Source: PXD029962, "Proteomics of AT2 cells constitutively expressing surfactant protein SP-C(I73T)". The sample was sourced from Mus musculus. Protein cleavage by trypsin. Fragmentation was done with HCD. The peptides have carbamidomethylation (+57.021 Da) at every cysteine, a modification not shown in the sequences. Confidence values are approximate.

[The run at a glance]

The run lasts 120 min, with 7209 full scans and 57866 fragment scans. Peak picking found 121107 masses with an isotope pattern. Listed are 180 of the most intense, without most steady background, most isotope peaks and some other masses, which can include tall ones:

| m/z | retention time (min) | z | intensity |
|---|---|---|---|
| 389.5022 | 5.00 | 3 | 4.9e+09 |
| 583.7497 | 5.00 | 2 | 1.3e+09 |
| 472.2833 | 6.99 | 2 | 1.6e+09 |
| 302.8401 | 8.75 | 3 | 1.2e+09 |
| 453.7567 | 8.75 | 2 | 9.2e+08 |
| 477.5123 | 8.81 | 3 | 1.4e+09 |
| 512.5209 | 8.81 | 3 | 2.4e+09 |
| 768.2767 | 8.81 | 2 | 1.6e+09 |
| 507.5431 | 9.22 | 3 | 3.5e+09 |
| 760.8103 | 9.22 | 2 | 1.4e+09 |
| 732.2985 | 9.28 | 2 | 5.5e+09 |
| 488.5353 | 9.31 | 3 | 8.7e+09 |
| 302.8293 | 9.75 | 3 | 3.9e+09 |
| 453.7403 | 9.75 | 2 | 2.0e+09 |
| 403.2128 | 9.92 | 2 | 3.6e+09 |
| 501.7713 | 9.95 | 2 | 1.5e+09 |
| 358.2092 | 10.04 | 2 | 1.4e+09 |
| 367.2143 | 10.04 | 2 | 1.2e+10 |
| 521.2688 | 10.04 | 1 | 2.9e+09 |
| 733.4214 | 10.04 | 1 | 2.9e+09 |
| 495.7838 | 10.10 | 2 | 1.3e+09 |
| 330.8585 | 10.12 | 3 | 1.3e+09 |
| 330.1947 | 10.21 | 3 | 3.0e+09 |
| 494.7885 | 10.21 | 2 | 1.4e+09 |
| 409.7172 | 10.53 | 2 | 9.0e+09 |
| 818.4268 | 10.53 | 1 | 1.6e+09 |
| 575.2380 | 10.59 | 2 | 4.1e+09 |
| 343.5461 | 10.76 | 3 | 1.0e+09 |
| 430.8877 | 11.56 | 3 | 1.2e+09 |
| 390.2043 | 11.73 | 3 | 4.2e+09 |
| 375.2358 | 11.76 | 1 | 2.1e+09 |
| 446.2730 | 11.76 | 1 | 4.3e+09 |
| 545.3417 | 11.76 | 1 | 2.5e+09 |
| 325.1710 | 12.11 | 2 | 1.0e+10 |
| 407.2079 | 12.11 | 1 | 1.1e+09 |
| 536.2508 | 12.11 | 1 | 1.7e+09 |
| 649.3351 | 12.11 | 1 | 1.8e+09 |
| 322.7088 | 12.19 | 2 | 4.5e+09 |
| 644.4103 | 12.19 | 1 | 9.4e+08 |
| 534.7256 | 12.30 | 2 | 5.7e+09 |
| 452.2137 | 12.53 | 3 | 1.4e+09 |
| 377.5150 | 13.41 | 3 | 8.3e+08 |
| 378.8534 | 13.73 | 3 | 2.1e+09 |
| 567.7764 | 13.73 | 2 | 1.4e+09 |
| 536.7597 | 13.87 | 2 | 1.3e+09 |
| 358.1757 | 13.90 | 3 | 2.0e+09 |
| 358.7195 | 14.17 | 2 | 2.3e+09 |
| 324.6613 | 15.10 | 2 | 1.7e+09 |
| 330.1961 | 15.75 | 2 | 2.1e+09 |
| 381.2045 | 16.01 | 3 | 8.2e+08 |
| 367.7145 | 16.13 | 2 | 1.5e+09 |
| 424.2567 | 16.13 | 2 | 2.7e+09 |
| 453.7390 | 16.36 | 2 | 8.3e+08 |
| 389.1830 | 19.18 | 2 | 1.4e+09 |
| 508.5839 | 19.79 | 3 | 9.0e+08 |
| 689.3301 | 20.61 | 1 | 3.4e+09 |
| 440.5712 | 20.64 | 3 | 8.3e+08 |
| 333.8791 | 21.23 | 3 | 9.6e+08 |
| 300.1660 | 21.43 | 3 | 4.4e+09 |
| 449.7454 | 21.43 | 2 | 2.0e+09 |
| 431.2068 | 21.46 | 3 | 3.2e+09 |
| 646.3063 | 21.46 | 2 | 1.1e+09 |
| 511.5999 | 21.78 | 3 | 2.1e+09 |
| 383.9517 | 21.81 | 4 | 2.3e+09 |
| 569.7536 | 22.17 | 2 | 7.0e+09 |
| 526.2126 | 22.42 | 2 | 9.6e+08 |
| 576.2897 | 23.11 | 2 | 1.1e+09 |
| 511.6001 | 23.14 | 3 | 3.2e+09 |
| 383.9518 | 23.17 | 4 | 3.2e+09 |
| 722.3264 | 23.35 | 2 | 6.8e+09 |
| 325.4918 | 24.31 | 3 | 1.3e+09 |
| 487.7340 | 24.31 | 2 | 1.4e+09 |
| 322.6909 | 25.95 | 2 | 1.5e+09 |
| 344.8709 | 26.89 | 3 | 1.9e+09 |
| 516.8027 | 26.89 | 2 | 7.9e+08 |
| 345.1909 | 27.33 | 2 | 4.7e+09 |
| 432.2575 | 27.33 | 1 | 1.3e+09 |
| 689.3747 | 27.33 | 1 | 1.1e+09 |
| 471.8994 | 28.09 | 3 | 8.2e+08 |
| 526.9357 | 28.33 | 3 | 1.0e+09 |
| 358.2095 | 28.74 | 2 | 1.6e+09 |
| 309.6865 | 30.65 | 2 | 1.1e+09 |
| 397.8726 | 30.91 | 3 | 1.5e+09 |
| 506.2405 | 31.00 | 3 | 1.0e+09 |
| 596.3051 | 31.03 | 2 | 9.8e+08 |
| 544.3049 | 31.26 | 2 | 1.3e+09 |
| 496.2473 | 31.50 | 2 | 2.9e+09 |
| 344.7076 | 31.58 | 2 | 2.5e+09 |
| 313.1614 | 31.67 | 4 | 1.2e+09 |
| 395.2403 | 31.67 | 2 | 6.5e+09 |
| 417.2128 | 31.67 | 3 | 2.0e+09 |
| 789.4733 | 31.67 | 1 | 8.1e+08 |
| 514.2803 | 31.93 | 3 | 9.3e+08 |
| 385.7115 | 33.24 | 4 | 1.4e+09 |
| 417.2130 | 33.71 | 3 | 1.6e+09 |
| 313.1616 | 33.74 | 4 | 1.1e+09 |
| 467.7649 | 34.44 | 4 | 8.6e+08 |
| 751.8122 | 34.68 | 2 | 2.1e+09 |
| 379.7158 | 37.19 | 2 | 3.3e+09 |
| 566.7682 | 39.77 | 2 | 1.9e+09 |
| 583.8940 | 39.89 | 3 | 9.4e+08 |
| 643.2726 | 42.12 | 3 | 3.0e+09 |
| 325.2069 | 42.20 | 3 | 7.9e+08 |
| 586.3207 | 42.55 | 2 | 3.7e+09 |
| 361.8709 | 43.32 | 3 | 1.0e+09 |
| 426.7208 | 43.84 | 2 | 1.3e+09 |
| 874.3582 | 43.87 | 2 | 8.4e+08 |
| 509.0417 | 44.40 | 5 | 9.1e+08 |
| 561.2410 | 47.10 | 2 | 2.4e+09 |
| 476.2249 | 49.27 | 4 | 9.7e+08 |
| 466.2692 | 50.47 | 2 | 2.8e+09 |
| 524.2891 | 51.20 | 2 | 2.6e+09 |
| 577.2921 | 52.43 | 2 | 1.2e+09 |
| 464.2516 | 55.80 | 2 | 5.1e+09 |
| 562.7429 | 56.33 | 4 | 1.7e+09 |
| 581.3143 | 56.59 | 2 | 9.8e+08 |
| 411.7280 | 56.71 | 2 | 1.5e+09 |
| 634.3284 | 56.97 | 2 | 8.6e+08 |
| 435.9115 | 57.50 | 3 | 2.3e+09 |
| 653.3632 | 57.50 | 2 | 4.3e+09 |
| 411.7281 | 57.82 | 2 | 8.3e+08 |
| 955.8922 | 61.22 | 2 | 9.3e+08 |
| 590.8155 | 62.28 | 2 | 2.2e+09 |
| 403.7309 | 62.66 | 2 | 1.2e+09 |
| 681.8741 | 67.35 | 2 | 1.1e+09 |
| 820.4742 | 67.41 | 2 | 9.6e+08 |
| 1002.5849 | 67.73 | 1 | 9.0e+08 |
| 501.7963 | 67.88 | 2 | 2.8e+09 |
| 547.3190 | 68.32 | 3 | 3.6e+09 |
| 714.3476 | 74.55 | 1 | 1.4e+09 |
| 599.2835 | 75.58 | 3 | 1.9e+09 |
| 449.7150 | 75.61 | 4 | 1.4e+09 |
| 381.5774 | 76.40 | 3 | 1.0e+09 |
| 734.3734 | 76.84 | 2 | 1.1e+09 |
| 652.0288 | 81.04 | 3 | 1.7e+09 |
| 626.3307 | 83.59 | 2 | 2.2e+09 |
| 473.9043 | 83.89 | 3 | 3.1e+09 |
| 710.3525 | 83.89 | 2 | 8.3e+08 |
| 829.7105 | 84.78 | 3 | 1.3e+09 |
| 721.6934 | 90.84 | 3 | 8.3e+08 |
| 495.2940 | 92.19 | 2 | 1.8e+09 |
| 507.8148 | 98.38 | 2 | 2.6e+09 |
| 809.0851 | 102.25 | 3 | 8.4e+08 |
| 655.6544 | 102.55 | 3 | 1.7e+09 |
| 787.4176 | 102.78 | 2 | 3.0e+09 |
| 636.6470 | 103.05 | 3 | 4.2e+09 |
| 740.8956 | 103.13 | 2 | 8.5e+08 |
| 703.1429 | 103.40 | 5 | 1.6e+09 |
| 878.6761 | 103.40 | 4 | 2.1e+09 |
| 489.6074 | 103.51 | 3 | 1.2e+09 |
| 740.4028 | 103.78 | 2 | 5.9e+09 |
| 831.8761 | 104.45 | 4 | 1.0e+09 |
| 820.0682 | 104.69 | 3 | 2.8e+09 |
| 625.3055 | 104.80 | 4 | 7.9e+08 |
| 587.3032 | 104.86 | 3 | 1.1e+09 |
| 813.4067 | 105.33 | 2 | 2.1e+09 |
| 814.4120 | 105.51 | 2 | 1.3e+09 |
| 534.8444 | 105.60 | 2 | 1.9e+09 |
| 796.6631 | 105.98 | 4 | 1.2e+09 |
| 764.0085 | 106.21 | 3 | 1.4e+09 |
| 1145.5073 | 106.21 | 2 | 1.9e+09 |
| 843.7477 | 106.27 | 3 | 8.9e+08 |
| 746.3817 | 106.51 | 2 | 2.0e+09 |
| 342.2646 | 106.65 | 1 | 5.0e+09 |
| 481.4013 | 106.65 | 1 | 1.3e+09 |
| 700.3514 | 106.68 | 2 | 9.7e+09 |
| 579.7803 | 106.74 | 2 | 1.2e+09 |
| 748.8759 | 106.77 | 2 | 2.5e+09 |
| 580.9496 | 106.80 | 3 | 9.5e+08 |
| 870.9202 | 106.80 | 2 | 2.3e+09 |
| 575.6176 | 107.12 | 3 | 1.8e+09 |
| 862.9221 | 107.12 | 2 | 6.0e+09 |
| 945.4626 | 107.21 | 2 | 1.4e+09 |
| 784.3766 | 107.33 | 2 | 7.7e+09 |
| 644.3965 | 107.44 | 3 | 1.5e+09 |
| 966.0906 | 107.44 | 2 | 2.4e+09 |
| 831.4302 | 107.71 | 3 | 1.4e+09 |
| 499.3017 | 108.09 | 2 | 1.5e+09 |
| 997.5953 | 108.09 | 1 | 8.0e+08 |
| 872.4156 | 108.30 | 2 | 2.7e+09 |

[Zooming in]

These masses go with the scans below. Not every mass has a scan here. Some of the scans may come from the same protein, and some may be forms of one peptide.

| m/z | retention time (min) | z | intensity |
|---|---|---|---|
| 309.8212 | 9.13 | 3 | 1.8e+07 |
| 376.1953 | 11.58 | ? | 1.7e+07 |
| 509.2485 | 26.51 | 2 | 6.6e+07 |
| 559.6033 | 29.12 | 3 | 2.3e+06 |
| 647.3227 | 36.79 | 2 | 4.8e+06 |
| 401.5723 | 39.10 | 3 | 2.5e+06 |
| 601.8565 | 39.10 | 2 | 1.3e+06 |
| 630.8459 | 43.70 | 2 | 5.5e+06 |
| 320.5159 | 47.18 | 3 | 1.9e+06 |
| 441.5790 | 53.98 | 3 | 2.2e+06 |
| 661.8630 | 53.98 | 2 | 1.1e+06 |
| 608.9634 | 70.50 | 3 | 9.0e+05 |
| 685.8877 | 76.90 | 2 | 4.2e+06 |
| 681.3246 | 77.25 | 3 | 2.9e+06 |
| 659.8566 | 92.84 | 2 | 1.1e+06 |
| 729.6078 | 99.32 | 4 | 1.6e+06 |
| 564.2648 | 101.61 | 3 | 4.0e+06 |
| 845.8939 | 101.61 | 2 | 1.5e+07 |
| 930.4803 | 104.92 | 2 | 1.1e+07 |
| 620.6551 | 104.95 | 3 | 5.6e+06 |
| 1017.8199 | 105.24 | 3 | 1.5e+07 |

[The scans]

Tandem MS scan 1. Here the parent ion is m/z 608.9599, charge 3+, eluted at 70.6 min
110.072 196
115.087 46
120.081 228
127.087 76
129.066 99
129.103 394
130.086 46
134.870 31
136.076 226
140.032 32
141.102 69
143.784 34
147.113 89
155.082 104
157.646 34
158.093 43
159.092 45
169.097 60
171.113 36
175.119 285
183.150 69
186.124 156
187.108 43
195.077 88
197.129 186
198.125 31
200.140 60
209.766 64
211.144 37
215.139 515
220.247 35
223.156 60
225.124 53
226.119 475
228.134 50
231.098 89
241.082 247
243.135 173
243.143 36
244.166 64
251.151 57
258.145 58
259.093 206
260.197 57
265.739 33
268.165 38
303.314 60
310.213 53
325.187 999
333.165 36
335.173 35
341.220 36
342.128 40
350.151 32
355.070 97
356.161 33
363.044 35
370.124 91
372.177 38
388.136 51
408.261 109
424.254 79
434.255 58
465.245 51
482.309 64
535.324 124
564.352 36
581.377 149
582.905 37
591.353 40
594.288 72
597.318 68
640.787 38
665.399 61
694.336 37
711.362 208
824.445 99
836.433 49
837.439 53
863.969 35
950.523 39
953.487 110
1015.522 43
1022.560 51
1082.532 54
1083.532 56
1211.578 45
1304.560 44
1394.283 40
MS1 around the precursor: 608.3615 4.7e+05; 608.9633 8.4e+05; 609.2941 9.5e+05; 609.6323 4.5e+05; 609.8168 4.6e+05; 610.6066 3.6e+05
Top hit: EIIEEEEEINYMKR
Conf.: 90%
Competing matches: -
Fragment matches: 136.076 = imm. Y, 158.093 = y1-17, 175.119 = y1, 215.139 = a2, 225.124 = b2-18, 243.135 = b2, 370.124 = internal EEE-18, 372.177 = internal IEE, 388.136 = internal EEE, 434.255 = y3, 597.318 = y4, 694.336 = y5-17, 711.362 = y5, 824.445 = y6, 953.487 = y7, 1082.532 = y8, 1083.532 = y8 13C, 1211.578 = y9

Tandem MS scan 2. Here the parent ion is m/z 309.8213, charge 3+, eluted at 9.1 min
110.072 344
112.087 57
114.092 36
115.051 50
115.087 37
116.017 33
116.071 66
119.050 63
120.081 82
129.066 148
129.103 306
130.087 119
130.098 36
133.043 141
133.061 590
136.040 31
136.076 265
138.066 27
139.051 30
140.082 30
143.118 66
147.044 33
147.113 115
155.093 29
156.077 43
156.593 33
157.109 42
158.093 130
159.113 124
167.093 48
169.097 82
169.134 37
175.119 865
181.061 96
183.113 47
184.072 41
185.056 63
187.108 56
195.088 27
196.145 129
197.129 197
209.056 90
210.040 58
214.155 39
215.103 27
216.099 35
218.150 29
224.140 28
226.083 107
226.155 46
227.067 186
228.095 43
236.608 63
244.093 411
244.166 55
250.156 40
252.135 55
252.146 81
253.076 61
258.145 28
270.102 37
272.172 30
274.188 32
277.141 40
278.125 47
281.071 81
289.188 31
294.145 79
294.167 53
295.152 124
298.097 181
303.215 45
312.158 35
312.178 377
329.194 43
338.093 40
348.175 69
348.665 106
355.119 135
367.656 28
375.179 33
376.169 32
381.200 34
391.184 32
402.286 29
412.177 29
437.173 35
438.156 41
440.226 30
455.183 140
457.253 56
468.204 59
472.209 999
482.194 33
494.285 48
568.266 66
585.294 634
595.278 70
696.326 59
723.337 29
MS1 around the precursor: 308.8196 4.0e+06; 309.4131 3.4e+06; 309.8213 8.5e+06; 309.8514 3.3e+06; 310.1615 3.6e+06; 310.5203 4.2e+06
Top hit: VDQICHR
Conf.: 98%
Competing matches: -
Fragment matches: 110.072 = imm. H, 112.087 = imm. R-17, 133.043 = imm. C(cam), 156.593 = y2^2+, 157.109 = y1-18, 158.093 = y1-17, 175.119 = y1, 187.108 = a2, 215.103 = b2, 228.095 = y3-17^2+, 236.608 = y3^2+, 294.167 = y2-18, 295.152 = y2-17, 312.178 = y2, 348.665 = y5-17^2+, 455.183 = y3-17, 472.209 = y3, 568.266 = y4-17, 585.294 = y4, 696.326 = y5-17

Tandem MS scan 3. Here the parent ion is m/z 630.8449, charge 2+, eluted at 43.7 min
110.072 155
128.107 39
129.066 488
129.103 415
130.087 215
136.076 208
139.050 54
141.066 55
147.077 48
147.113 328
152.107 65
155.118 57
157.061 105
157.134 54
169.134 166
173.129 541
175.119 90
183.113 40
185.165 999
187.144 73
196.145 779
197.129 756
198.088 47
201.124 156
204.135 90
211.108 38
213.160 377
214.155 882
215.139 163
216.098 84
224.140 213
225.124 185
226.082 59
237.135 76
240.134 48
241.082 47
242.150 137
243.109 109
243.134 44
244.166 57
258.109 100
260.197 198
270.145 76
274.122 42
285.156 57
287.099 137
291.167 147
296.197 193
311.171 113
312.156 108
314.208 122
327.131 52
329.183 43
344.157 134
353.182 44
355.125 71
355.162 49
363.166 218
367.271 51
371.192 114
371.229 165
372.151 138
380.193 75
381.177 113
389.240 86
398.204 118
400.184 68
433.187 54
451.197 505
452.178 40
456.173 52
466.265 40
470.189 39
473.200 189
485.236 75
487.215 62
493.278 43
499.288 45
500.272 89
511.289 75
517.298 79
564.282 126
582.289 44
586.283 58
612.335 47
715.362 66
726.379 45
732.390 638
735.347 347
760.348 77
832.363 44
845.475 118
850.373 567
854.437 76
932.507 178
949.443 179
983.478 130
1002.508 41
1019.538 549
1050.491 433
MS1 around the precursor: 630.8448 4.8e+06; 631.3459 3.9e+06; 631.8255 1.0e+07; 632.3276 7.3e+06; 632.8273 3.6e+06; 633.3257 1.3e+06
Top hit: QISSITNQELK
Conf.: 99%
Competing matches: -
Fragment matches: 129.103 = y1-18, 130.087 = y1-17, 147.113 = y1, 214.155 = a2, 224.140 = b2-18, 225.124 = b2-17, 242.150 = b2, 260.197 = y2, 311.171 = b3-18, 312.156 = b3-17, 329.183 = b3, 344.157 = internal TNQ, 353.182 = internal QEL-18, 371.192 = internal QEL, 371.229 = y3-18, 372.151 = internal NQE, 389.240 = y3, 398.204 = b4-18, 473.200 = internal TNQE, 485.236 = internal NQEL, 499.288 = y4-18, 500.272 = y4-17, 511.289 = b5-18, 517.298 = y4, 612.335 = b6-18, 715.362 = y6-17, 726.379 = b7-18, 732.390 = y6, 845.475 = y7, 854.437 = b8-18, 932.507 = y8, 983.478 = b9-18, 1002.508 = y9-17, 1019.538 = y9
Probably co-isolated: VITVDGNICSGK, charge 2, m/z 631.83; its peaks: 204.135 = y2, 213.160 = b2, 291.167 = y3, 314.208 = b3, 451.197 = y4, 564.282 = y5, 735.347 = y7, 850.373 = y8, 949.443 = y9, 1050.491 = y10

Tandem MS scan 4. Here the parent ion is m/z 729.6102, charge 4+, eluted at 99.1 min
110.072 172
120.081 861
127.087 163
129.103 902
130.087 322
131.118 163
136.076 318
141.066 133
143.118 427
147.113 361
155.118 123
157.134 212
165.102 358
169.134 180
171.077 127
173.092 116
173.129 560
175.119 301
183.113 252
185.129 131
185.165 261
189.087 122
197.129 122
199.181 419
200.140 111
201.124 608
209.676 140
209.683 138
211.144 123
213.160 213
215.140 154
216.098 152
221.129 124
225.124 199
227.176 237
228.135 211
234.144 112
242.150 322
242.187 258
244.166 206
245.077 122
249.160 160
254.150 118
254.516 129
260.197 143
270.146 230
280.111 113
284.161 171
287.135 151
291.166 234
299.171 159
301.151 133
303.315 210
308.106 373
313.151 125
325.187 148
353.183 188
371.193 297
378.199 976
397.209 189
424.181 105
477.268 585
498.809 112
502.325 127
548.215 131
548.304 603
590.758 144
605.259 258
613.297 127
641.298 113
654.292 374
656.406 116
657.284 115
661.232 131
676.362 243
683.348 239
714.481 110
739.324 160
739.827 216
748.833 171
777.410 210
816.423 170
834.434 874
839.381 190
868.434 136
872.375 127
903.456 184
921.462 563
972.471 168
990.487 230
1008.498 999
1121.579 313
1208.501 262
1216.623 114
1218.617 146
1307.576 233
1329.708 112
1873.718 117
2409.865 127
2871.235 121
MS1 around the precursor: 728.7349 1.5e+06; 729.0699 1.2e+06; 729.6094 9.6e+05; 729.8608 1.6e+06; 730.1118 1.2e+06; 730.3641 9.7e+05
Top hit: FCKYEHDDIVSTVTVLSSGTQAVSGSK
Conf.: 99%
Competing matches: -
Fragment matches: 110.072 = imm. H, 120.081 = imm. F, 129.103 = y1-18, 130.087 = y1-17, 136.076 = imm. Y, 147.113 = y1, 171.077 = internal ST-18, 173.129 = internal TV-28, 183.113 = internal TV-18, 185.165 = internal IV-28, 189.087 = internal ST, 201.124 = internal TV, 213.160 = internal IV, 234.144 = y2, 280.111 = a2, 287.135 = internal GTQ, 291.166 = y3, 299.171 = internal QAV, 301.151 = internal TQA, 308.106 = b2, 378.199 = y4, 424.181 = b6-18^2+, 477.268 = y5, 548.215 = b8^2+, 548.304 = y6, 654.292 = b10^2+, 676.362 = y7, 739.324 = b12-18^2+, 739.827 = b12-18^2+ 13C, 777.410 = y8, 816.423 = y9-18, 834.434 = y9, 839.381 = b14-18^2+, 903.456 = y10-18, 921.462 = y10, 972.471 = precursor^3+, 990.487 = y11-18, 1008.498 = y11, 1121.579 = y12, 1208.501 = b9, 1307.576 = b10

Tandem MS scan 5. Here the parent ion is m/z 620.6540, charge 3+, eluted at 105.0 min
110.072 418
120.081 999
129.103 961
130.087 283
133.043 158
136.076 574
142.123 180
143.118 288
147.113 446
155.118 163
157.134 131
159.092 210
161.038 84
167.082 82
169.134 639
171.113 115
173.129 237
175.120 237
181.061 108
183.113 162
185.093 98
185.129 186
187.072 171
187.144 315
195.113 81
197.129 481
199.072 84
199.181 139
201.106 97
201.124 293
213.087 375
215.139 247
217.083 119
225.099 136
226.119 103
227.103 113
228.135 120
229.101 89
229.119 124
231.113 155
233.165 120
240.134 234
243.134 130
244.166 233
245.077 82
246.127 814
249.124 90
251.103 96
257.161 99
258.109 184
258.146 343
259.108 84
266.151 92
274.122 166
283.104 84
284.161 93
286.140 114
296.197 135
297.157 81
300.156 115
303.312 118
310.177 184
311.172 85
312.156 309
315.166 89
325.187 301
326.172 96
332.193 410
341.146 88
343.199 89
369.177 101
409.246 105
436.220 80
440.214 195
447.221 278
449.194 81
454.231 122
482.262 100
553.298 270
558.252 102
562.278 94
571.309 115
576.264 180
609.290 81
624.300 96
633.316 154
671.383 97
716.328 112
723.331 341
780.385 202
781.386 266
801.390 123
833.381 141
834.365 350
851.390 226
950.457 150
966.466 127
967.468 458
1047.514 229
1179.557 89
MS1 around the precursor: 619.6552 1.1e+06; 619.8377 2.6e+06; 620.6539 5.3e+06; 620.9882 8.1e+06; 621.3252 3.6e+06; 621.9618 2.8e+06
Top hit: LTVADALEPVQFEDGQK
Conf.: 99%
Competing matches: -
Fragment matches: 120.081 = imm. F, 129.103 = y1-18, 130.087 = y1-17, 147.113 = y1, 187.144 = a2, 197.129 = b2-18, 215.139 = b2, 257.161 = y2-18, 258.109 = internal ADA, 258.146 = y2-17, 286.140 = internal VAD, 296.197 = b3-18, 300.156 = internal DAL, 315.166 = y3-17, 325.187 = internal PVQ, 326.172 = internal EPV, 332.193 = y3, 447.221 = y4, 454.231 = internal EPVQ, 482.262 = b5-18, 553.298 = b6-18, 558.252 = y5-18, 571.309 = b6, 576.264 = y5, 716.328 = internal PVQFED, 723.331 = y6, 833.381 = y7-18, 834.365 = y7-17, 851.390 = y7, 950.457 = y8, 1047.514 = y9

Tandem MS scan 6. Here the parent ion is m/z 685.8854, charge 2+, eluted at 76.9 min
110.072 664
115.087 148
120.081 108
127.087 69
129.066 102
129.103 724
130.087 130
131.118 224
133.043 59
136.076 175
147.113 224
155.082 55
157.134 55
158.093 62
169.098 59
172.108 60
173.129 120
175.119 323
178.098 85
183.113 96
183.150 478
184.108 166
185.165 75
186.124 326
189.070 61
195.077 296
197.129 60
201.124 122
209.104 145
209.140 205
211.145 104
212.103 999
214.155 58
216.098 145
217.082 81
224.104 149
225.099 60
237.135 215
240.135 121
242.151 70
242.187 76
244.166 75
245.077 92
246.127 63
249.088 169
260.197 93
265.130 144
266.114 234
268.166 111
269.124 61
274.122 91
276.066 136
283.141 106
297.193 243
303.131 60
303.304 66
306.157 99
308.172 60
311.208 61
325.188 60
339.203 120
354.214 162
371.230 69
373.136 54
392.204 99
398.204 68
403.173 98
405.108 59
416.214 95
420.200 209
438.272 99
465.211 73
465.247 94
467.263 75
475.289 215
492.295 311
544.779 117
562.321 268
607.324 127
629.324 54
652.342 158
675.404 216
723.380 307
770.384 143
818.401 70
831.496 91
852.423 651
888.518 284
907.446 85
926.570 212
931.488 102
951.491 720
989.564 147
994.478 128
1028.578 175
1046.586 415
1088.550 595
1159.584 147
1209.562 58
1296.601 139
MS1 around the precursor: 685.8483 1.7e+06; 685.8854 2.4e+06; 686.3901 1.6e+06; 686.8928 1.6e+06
Top hit: GGPLGTGGVLSSQIK
Conf.: 99%
Competing matches: -
Fragment matches: 129.103 = y1-18, 130.087 = y1-17, 147.113 = y1, 184.108 = a3, 212.103 = b3, 216.098 = internal GTG, 242.187 = y2-18, 260.197 = y2, 268.166 = internal GPL, 297.193 = a4, 303.131 = internal SSQ, 325.188 = b4, 371.230 = y3-17, 416.214 = internal LSSQ, 465.247 = b6-18, 475.289 = y4, 562.321 = y5, 675.404 = y6, 831.496 = y8, 888.518 = y9, 989.564 = y10, 1028.578 = y11-18, 1046.586 = y11

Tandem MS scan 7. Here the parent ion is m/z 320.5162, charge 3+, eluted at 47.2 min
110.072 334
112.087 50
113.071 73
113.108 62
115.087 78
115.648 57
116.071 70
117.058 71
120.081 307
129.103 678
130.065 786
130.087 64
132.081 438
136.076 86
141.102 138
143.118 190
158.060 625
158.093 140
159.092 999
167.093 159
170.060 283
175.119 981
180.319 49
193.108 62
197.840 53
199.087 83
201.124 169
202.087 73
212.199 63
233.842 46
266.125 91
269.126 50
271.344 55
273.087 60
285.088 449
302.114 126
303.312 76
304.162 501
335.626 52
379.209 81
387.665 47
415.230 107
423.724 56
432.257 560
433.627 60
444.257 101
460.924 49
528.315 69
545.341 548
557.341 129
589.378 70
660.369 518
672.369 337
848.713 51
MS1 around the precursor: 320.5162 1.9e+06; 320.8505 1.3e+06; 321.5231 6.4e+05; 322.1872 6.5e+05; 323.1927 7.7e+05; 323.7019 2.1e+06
Top hit: IWDLKER
Conf.: 99%
Competing matches: -
Fragment matches: 112.087 = imm. R-17, 158.093 = y1-17, 159.092 = imm. W, 175.119 = y1, 304.162 = y2, 415.230 = y3-17, 423.724 = y6^2+, 432.257 = y3, 528.315 = y4-17, 545.341 = y4, 660.369 = y5

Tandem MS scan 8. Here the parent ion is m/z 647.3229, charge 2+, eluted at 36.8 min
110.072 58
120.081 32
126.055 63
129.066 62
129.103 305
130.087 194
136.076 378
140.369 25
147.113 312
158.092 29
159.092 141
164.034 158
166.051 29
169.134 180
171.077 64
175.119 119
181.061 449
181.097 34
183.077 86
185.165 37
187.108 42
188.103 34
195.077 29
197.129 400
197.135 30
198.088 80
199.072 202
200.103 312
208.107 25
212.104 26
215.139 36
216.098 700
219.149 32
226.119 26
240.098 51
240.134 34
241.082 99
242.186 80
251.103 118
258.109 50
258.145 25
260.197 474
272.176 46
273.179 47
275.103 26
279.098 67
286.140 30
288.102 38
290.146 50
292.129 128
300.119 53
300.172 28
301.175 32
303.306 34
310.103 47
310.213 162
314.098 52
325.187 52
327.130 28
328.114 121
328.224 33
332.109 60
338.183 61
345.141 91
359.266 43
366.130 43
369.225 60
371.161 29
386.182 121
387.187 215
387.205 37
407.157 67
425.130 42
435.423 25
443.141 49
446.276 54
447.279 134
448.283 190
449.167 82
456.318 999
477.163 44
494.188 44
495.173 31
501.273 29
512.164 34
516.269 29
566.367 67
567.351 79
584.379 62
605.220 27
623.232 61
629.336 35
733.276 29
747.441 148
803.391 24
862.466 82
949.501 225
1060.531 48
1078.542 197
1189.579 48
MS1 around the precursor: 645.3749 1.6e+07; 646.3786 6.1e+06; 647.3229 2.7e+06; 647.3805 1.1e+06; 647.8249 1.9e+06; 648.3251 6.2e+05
Top hit: SQESDYQPVIK
Conf.: 99%
Competing matches: -
Fragment matches: 129.103 = y1-18, 130.087 = y1-17, 136.076 = imm. Y, 147.113 = y1, 169.134 = internal PV-28, 188.103 = a2, 197.129 = internal PV, 198.088 = b2-18, 199.072 = b2-17, 216.098 = b2, 226.119 = internal QP, 240.098 = internal QE-18, 242.186 = y2-18, 251.103 = internal DY-28, 258.109 = internal QE, 260.197 = y2, 279.098 = internal DY, 292.129 = internal YQ, 310.213 = internal PVI, 314.098 = internal ESD-18, 325.187 = internal QPV, 327.130 = b3-18, 328.114 = b3-17, 332.109 = internal ESD, 345.141 = b3, 359.266 = y3, 366.130 = internal SDY, 407.157 = internal DYQ, 456.318 = y4, 494.188 = internal SDYQ, 495.173 = internal ESDY, 567.351 = y5-17, 584.379 = y5, 747.441 = y6, 862.466 = y7, 949.501 = y8, 1060.531 = y9-18, 1078.542 = y9, 1189.579 = y10-17

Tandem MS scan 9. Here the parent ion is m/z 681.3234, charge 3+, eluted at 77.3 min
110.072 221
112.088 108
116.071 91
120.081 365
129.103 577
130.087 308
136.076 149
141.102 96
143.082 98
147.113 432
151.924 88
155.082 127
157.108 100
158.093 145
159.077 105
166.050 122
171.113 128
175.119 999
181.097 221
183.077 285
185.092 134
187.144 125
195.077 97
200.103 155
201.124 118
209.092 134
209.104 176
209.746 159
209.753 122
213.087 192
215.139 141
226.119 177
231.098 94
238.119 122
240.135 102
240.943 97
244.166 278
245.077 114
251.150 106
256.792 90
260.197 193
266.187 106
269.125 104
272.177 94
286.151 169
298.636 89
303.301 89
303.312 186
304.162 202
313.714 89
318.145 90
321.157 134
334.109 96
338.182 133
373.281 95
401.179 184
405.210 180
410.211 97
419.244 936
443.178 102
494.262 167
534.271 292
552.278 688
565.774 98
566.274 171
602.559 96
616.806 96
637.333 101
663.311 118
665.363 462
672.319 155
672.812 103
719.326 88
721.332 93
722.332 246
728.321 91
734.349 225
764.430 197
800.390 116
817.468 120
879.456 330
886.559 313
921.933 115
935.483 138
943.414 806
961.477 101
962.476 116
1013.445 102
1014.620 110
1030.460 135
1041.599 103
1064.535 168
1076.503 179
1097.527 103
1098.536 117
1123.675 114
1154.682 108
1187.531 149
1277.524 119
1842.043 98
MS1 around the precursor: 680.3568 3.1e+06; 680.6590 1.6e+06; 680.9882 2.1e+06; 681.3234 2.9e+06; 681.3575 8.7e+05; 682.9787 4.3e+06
Top hit: AQNDRETQSMDVIFTER via the M+2 peak
Conf.: 99%
Competing matches: -
Fragment matches: 112.088 = imm. R-17, 120.081 = imm. F, 157.108 = y1-18, 158.093 = y1-17, 175.119 = y1, 183.077 = b2-17, 200.103 = b2, 286.151 = a3, 304.162 = y2, 334.109 = internal SMD, 401.179 = internal DRE, 405.210 = y3, 534.271 = y4-18, 552.278 = y4, 665.363 = y5, 764.430 = y6, 879.456 = y7, 1030.460 = b9, 1097.527 = y9, 1098.536 = y9 13C

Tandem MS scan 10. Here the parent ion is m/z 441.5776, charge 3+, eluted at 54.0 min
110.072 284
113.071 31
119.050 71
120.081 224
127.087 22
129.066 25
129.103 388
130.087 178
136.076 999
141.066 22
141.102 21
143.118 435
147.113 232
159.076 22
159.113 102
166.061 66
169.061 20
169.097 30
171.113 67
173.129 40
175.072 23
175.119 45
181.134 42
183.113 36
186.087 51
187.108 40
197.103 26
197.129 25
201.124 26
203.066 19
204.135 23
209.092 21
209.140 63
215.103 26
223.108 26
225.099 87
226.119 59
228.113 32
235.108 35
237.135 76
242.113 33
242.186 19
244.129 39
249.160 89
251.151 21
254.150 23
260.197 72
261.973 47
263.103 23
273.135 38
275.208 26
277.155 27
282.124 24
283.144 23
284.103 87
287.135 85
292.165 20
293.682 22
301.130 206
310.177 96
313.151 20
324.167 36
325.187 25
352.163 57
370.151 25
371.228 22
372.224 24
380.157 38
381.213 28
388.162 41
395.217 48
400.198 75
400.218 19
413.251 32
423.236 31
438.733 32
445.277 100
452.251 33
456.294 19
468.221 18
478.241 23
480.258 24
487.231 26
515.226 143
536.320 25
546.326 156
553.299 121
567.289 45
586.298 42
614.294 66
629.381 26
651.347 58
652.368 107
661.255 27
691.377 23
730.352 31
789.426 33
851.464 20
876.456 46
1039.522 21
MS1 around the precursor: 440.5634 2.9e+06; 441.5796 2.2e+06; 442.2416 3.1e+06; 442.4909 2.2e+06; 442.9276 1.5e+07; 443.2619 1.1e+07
Top hit: GLIYSHVTAAYK
Conf.: 99%
Competing matches: -
Fragment matches: 110.072 = imm. H, 129.103 = y1-18, 130.087 = y1-17, 136.076 = imm. Y, 143.118 = a2, 147.113 = y1, 171.113 = b2, 173.129 = internal VT-28, 183.113 = internal VT-18, 197.103 = internal SH-28, 201.124 = internal VT, 209.140 = internal HV-28, 225.099 = internal SH, 226.119 = internal TAA-18, 235.108 = internal AY, 237.135 = internal HV, 244.129 = internal TAA, 277.155 = y5^2+, 292.165 = y2-18, 310.177 = y2, 324.167 = internal SHV, 370.151 = internal YSH-18, 381.213 = y3, 388.162 = internal YSH, 395.217 = y7^2+, 438.733 = y8^2+, 452.251 = y4, 487.231 = internal YSHV, 553.299 = y5, 652.368 = y6, 789.426 = y7, 876.456 = y8, 1039.522 = y9

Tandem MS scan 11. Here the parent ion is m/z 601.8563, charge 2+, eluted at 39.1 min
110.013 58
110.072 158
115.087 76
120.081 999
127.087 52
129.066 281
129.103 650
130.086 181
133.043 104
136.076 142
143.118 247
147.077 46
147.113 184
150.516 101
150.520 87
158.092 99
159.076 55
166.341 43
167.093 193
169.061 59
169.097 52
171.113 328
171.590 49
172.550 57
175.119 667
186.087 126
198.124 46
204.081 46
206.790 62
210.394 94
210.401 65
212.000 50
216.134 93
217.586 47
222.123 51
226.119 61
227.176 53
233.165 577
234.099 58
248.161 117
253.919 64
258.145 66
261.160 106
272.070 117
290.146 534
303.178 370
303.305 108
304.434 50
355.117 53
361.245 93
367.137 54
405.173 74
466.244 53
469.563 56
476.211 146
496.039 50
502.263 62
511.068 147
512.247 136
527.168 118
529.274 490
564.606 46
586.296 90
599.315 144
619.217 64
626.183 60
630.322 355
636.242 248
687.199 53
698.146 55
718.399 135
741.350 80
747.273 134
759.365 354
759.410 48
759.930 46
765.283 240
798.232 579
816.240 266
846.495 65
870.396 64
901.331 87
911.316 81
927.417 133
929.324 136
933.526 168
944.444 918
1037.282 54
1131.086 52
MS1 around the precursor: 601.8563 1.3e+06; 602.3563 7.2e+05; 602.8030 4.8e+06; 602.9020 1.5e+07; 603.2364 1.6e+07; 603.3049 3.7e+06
Top hit: VAVSKVEELTK
Conf.: 90%
Competing matches: -
Fragment matches: 129.103 = y1-18, 130.086 = y1-17, 143.118 = a2, 147.113 = y1, 171.113 = b2, 248.161 = y2, 361.245 = y3, 718.399 = y6, 846.495 = y7, 933.526 = y8

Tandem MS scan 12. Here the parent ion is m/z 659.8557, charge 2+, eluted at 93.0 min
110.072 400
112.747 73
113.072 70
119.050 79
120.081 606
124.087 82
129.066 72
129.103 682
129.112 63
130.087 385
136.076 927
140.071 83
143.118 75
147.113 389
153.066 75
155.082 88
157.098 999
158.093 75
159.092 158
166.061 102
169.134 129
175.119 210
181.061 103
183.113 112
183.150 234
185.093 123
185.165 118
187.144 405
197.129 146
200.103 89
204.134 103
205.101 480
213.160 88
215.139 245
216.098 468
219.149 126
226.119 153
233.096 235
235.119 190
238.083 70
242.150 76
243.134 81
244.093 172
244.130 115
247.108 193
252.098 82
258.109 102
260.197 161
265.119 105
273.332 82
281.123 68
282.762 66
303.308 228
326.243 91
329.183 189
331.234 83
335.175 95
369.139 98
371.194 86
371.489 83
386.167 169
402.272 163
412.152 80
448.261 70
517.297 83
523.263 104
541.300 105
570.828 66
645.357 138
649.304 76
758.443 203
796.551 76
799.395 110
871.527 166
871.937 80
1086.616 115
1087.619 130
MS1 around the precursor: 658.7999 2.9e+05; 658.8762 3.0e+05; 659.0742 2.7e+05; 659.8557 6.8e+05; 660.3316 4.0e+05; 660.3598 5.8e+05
Top hit: TMSQLIQDAAIK
Conf.: 99%
Competing matches: -
Fragment matches: 129.103 = y1-18, 130.087 = y1-17, 147.113 = y1, 205.101 = a2, 233.096 = b2, 260.197 = y2, 331.234 = y3, 402.272 = y4, 517.297 = y5, 645.357 = y6, 758.443 = y7, 871.527 = y8, 1086.616 = y10, 1087.619 = y10 13C

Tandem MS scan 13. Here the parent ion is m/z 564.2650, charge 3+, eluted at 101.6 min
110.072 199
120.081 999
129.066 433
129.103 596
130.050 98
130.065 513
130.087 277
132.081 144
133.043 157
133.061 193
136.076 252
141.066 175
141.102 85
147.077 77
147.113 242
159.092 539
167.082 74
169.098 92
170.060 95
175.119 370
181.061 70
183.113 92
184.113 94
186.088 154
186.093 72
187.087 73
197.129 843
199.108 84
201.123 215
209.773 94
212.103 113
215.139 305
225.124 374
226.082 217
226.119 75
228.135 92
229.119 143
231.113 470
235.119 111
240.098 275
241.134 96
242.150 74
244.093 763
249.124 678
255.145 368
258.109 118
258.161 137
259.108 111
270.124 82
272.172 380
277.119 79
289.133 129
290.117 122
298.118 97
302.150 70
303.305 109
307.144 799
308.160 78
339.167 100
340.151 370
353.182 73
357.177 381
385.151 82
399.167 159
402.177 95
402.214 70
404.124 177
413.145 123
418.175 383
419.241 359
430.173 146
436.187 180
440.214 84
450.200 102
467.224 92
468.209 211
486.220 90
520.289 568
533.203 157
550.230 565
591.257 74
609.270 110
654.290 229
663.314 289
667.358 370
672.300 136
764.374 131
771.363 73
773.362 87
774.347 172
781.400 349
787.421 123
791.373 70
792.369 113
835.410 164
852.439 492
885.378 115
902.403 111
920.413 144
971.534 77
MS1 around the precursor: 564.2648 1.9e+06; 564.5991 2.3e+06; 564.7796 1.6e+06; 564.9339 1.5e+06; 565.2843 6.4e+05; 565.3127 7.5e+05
Top hit: ELDQWVEQLNECK
Conf.: 99%
Competing matches: -
Fragment matches: 129.103 = y1-18, 130.087 = y1-17, 133.043 = imm. C(cam), 147.113 = y1, 159.092 = imm. W, 215.139 = a2, 225.124 = b2-18, 289.133 = y2-18, 290.117 = y2-17, 307.144 = y2, 340.151 = b3-18, 357.177 = internal LDQ, 404.124 = internal NEC, 418.175 = y3-18, 430.173 = internal DQW, 436.187 = y3, 468.209 = b4-18, 486.220 = b4, 533.203 = y4-17, 550.230 = y4, 654.290 = b5-18, 663.314 = y5, 672.300 = b5, 771.363 = b6, 773.362 = y6-18, 774.347 = y6-17, 791.373 = y6, 902.403 = y7-18, 920.413 = y7

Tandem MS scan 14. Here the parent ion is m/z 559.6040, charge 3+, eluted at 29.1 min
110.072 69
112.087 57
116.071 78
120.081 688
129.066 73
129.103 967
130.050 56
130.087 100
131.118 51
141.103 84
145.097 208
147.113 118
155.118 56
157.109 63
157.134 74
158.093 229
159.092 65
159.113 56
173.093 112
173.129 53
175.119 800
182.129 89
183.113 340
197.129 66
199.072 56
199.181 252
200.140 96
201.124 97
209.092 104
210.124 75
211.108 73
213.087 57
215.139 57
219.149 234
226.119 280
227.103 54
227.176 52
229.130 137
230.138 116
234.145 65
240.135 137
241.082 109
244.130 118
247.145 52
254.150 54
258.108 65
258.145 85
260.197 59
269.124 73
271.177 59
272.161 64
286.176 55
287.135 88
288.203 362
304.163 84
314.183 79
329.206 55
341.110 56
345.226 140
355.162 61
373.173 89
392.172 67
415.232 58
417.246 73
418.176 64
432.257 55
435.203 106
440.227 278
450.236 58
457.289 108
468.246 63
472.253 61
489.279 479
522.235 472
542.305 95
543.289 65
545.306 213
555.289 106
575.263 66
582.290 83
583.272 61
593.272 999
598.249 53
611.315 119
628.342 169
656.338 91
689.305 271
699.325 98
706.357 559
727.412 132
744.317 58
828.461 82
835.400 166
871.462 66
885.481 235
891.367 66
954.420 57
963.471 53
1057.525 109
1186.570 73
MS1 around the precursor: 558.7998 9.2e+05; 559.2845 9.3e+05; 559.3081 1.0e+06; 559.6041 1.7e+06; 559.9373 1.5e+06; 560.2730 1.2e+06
Top hit: QVKEDNQEIASMER
Conf.: 99%
Competing matches: -
Fragment matches: 112.087 = imm. R-17, 157.109 = y1-18, 158.093 = y1-17, 175.119 = y1, 200.140 = a2, 210.124 = b2-18, 211.108 = b2-17, 254.150 = internal IAS-18, 272.161 = internal IAS, 287.135 = y2-17, 304.163 = y2, 355.162 = internal KED-18, 373.173 = internal KED, 418.176 = y3-17, 435.203 = y3, 468.246 = b4-17, 522.235 = y4, 575.263 = y5-18, 582.290 = b5-18, 583.272 = b5-17, 593.272 = y5, 706.357 = y6, 835.400 = y7, 954.420 = b8-17

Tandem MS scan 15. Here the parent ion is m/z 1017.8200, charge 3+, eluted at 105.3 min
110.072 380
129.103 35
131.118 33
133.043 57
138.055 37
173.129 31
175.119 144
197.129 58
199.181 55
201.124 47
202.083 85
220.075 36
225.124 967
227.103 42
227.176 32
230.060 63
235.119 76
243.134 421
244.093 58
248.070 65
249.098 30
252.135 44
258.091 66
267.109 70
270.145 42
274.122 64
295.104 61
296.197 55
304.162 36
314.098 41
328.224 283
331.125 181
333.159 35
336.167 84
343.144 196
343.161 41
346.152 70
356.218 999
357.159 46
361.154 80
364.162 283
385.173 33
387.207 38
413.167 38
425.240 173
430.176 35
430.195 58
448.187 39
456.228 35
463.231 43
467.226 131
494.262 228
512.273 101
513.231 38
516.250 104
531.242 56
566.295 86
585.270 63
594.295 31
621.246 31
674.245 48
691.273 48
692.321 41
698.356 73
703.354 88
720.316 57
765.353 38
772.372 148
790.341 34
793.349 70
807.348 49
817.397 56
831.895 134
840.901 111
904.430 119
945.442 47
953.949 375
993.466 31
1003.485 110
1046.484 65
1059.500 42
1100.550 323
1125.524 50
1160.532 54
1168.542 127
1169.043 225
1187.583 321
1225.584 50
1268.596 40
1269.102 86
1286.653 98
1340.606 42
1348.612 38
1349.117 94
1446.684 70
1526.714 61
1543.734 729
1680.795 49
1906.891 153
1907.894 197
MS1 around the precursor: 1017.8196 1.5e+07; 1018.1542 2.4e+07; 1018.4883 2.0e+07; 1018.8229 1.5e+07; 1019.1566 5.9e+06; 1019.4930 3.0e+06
Top hit: (ac)-SLICSISNEVPEHPCVSPVSNHVYER
Conf.: 99%
Competing matches: -
Fragment matches: 110.072 = imm. H, 133.043 = imm. C(cam), 173.129 = internal SI-28, 175.119 = y1, 197.129 = internal VP, 199.181 = internal LI-28, 201.124 = internal SI, 202.083 = internal SN, 220.075 = internal CS-28, 225.124 = b2-18, 227.103 = internal PE, 227.176 = internal LI, 230.060 = internal CS-18, 235.119 = internal HP, 243.134 = b2, 244.093 = internal NE, 248.070 = internal CS, 249.098 = internal EH-18, 258.091 = internal PC, 267.109 = internal EH, 274.122 = internal IC, 304.162 = y2, 328.224 = a3, 331.125 = internal SNE, 343.144 = internal ICS-18, 343.161 = internal NEV, 346.152 = internal PEH-18, 356.218 = b3, 357.159 = internal PCV, 361.154 = internal ICS, 364.162 = internal PEH, 387.207 = internal LIC, 430.195 = internal SNEV, 448.187 = internal CSIS, 463.231 = internal VPEH, 467.226 = y3, 516.250 = b4, 566.295 = y4, 585.270 = b5-18, 594.295 = y10^2+, 621.246 = internal PEHPC, 698.356 = b6-18, 703.354 = y5, 720.316 = internal PEHPCV, 772.372 = y13^2+, 817.397 = y6, 831.895 = y14-18^2+, 840.901 = y14^2+, 904.430 = y7, 945.442 = y16-17^2+, 953.949 = y16^2+, 1046.484 = b9, 1059.500 = y18-17^2+, 1100.550 = y9, 1168.542 = y20^2+, 1169.043 = y20^2+ 13C, 1187.583 = y10, 1225.584 = b11-17, 1268.596 = y22^2+, 1269.102 = y22^2+ 13C, 1286.653 = y11, 1348.612 = y23^2+, 1349.117 = y23^2+ 13C, 1446.684 = y12, 1526.714 = y13-17, 1543.734 = y13, 1680.795 = y14, 1906.891 = y16, 1907.894 = y16 13C

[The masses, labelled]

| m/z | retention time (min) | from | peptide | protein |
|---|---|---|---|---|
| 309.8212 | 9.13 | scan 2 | VDQICHR | Sae1 |
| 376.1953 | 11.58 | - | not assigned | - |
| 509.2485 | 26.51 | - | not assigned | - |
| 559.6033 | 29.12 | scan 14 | QVKEDNQEIASMER | Ift74 |
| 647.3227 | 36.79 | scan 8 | SQESDYQPVIK | Ift74 |
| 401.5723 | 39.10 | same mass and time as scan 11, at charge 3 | VAVSKVEELTK | Sclt1 |
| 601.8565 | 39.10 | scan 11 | VAVSKVEELTK | Sclt1 |
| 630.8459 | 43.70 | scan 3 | QISSITNQELK | Ift74 |
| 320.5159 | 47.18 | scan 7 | IWDLKER | Prpf19 |
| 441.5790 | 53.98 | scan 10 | GLIYSHVTAAYK | Cygb |
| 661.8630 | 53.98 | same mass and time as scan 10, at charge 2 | GLIYSHVTAAYK | Cygb |
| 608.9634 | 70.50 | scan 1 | EIIEEEEEINYMKR | Iyd |
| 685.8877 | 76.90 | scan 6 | GGPLGTGGVLSSQIK | Ift74 |
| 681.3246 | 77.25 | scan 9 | AQNDRETQSMDVIFTER via the M+2 peak | Ift74 |
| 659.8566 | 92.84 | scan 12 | TMSQLIQDAAIK | Sclt1 |
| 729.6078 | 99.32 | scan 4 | FCKYEHDDIVSTVTVLSSGTQAVSGSK | Wdr77 |
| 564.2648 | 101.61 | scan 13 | ELDQWVEQLNECK | Ppp2cb |
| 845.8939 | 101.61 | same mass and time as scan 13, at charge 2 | ELDQWVEQLNECK | Ppp2cb |
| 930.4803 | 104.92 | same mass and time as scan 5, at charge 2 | LTVADALEPVQFEDGQK | Prkar1a |
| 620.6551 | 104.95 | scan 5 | LTVADALEPVQFEDGQK | Prkar1a |
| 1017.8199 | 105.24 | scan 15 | (ac)-SLICSISNEVPEHPCVSPVSNHVYER | Prpf19 |

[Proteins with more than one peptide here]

- Scans 3, 6, 8, 9 and 14: 5 peptides of Intraflagellar transport protein 74 homolog (Ift74, Q8BKE9). These scans cover residues 52-66, 178-194, 311-324, 409-419 and 567-577 of its 600 residues.
- Scans 7 and 15: 2 peptides of Pre-mRNA-processing factor 19 (Prpf19, Q99KP6). These scans cover residues 2-27 and 376-382 of its 504 residues.
- Scans 11 and 12: 2 peptides of Sodium channel and clathrin linker 1 (Sclt1, G5E861). These scans cover residues 237-247 and 367-378 of its 688 residues.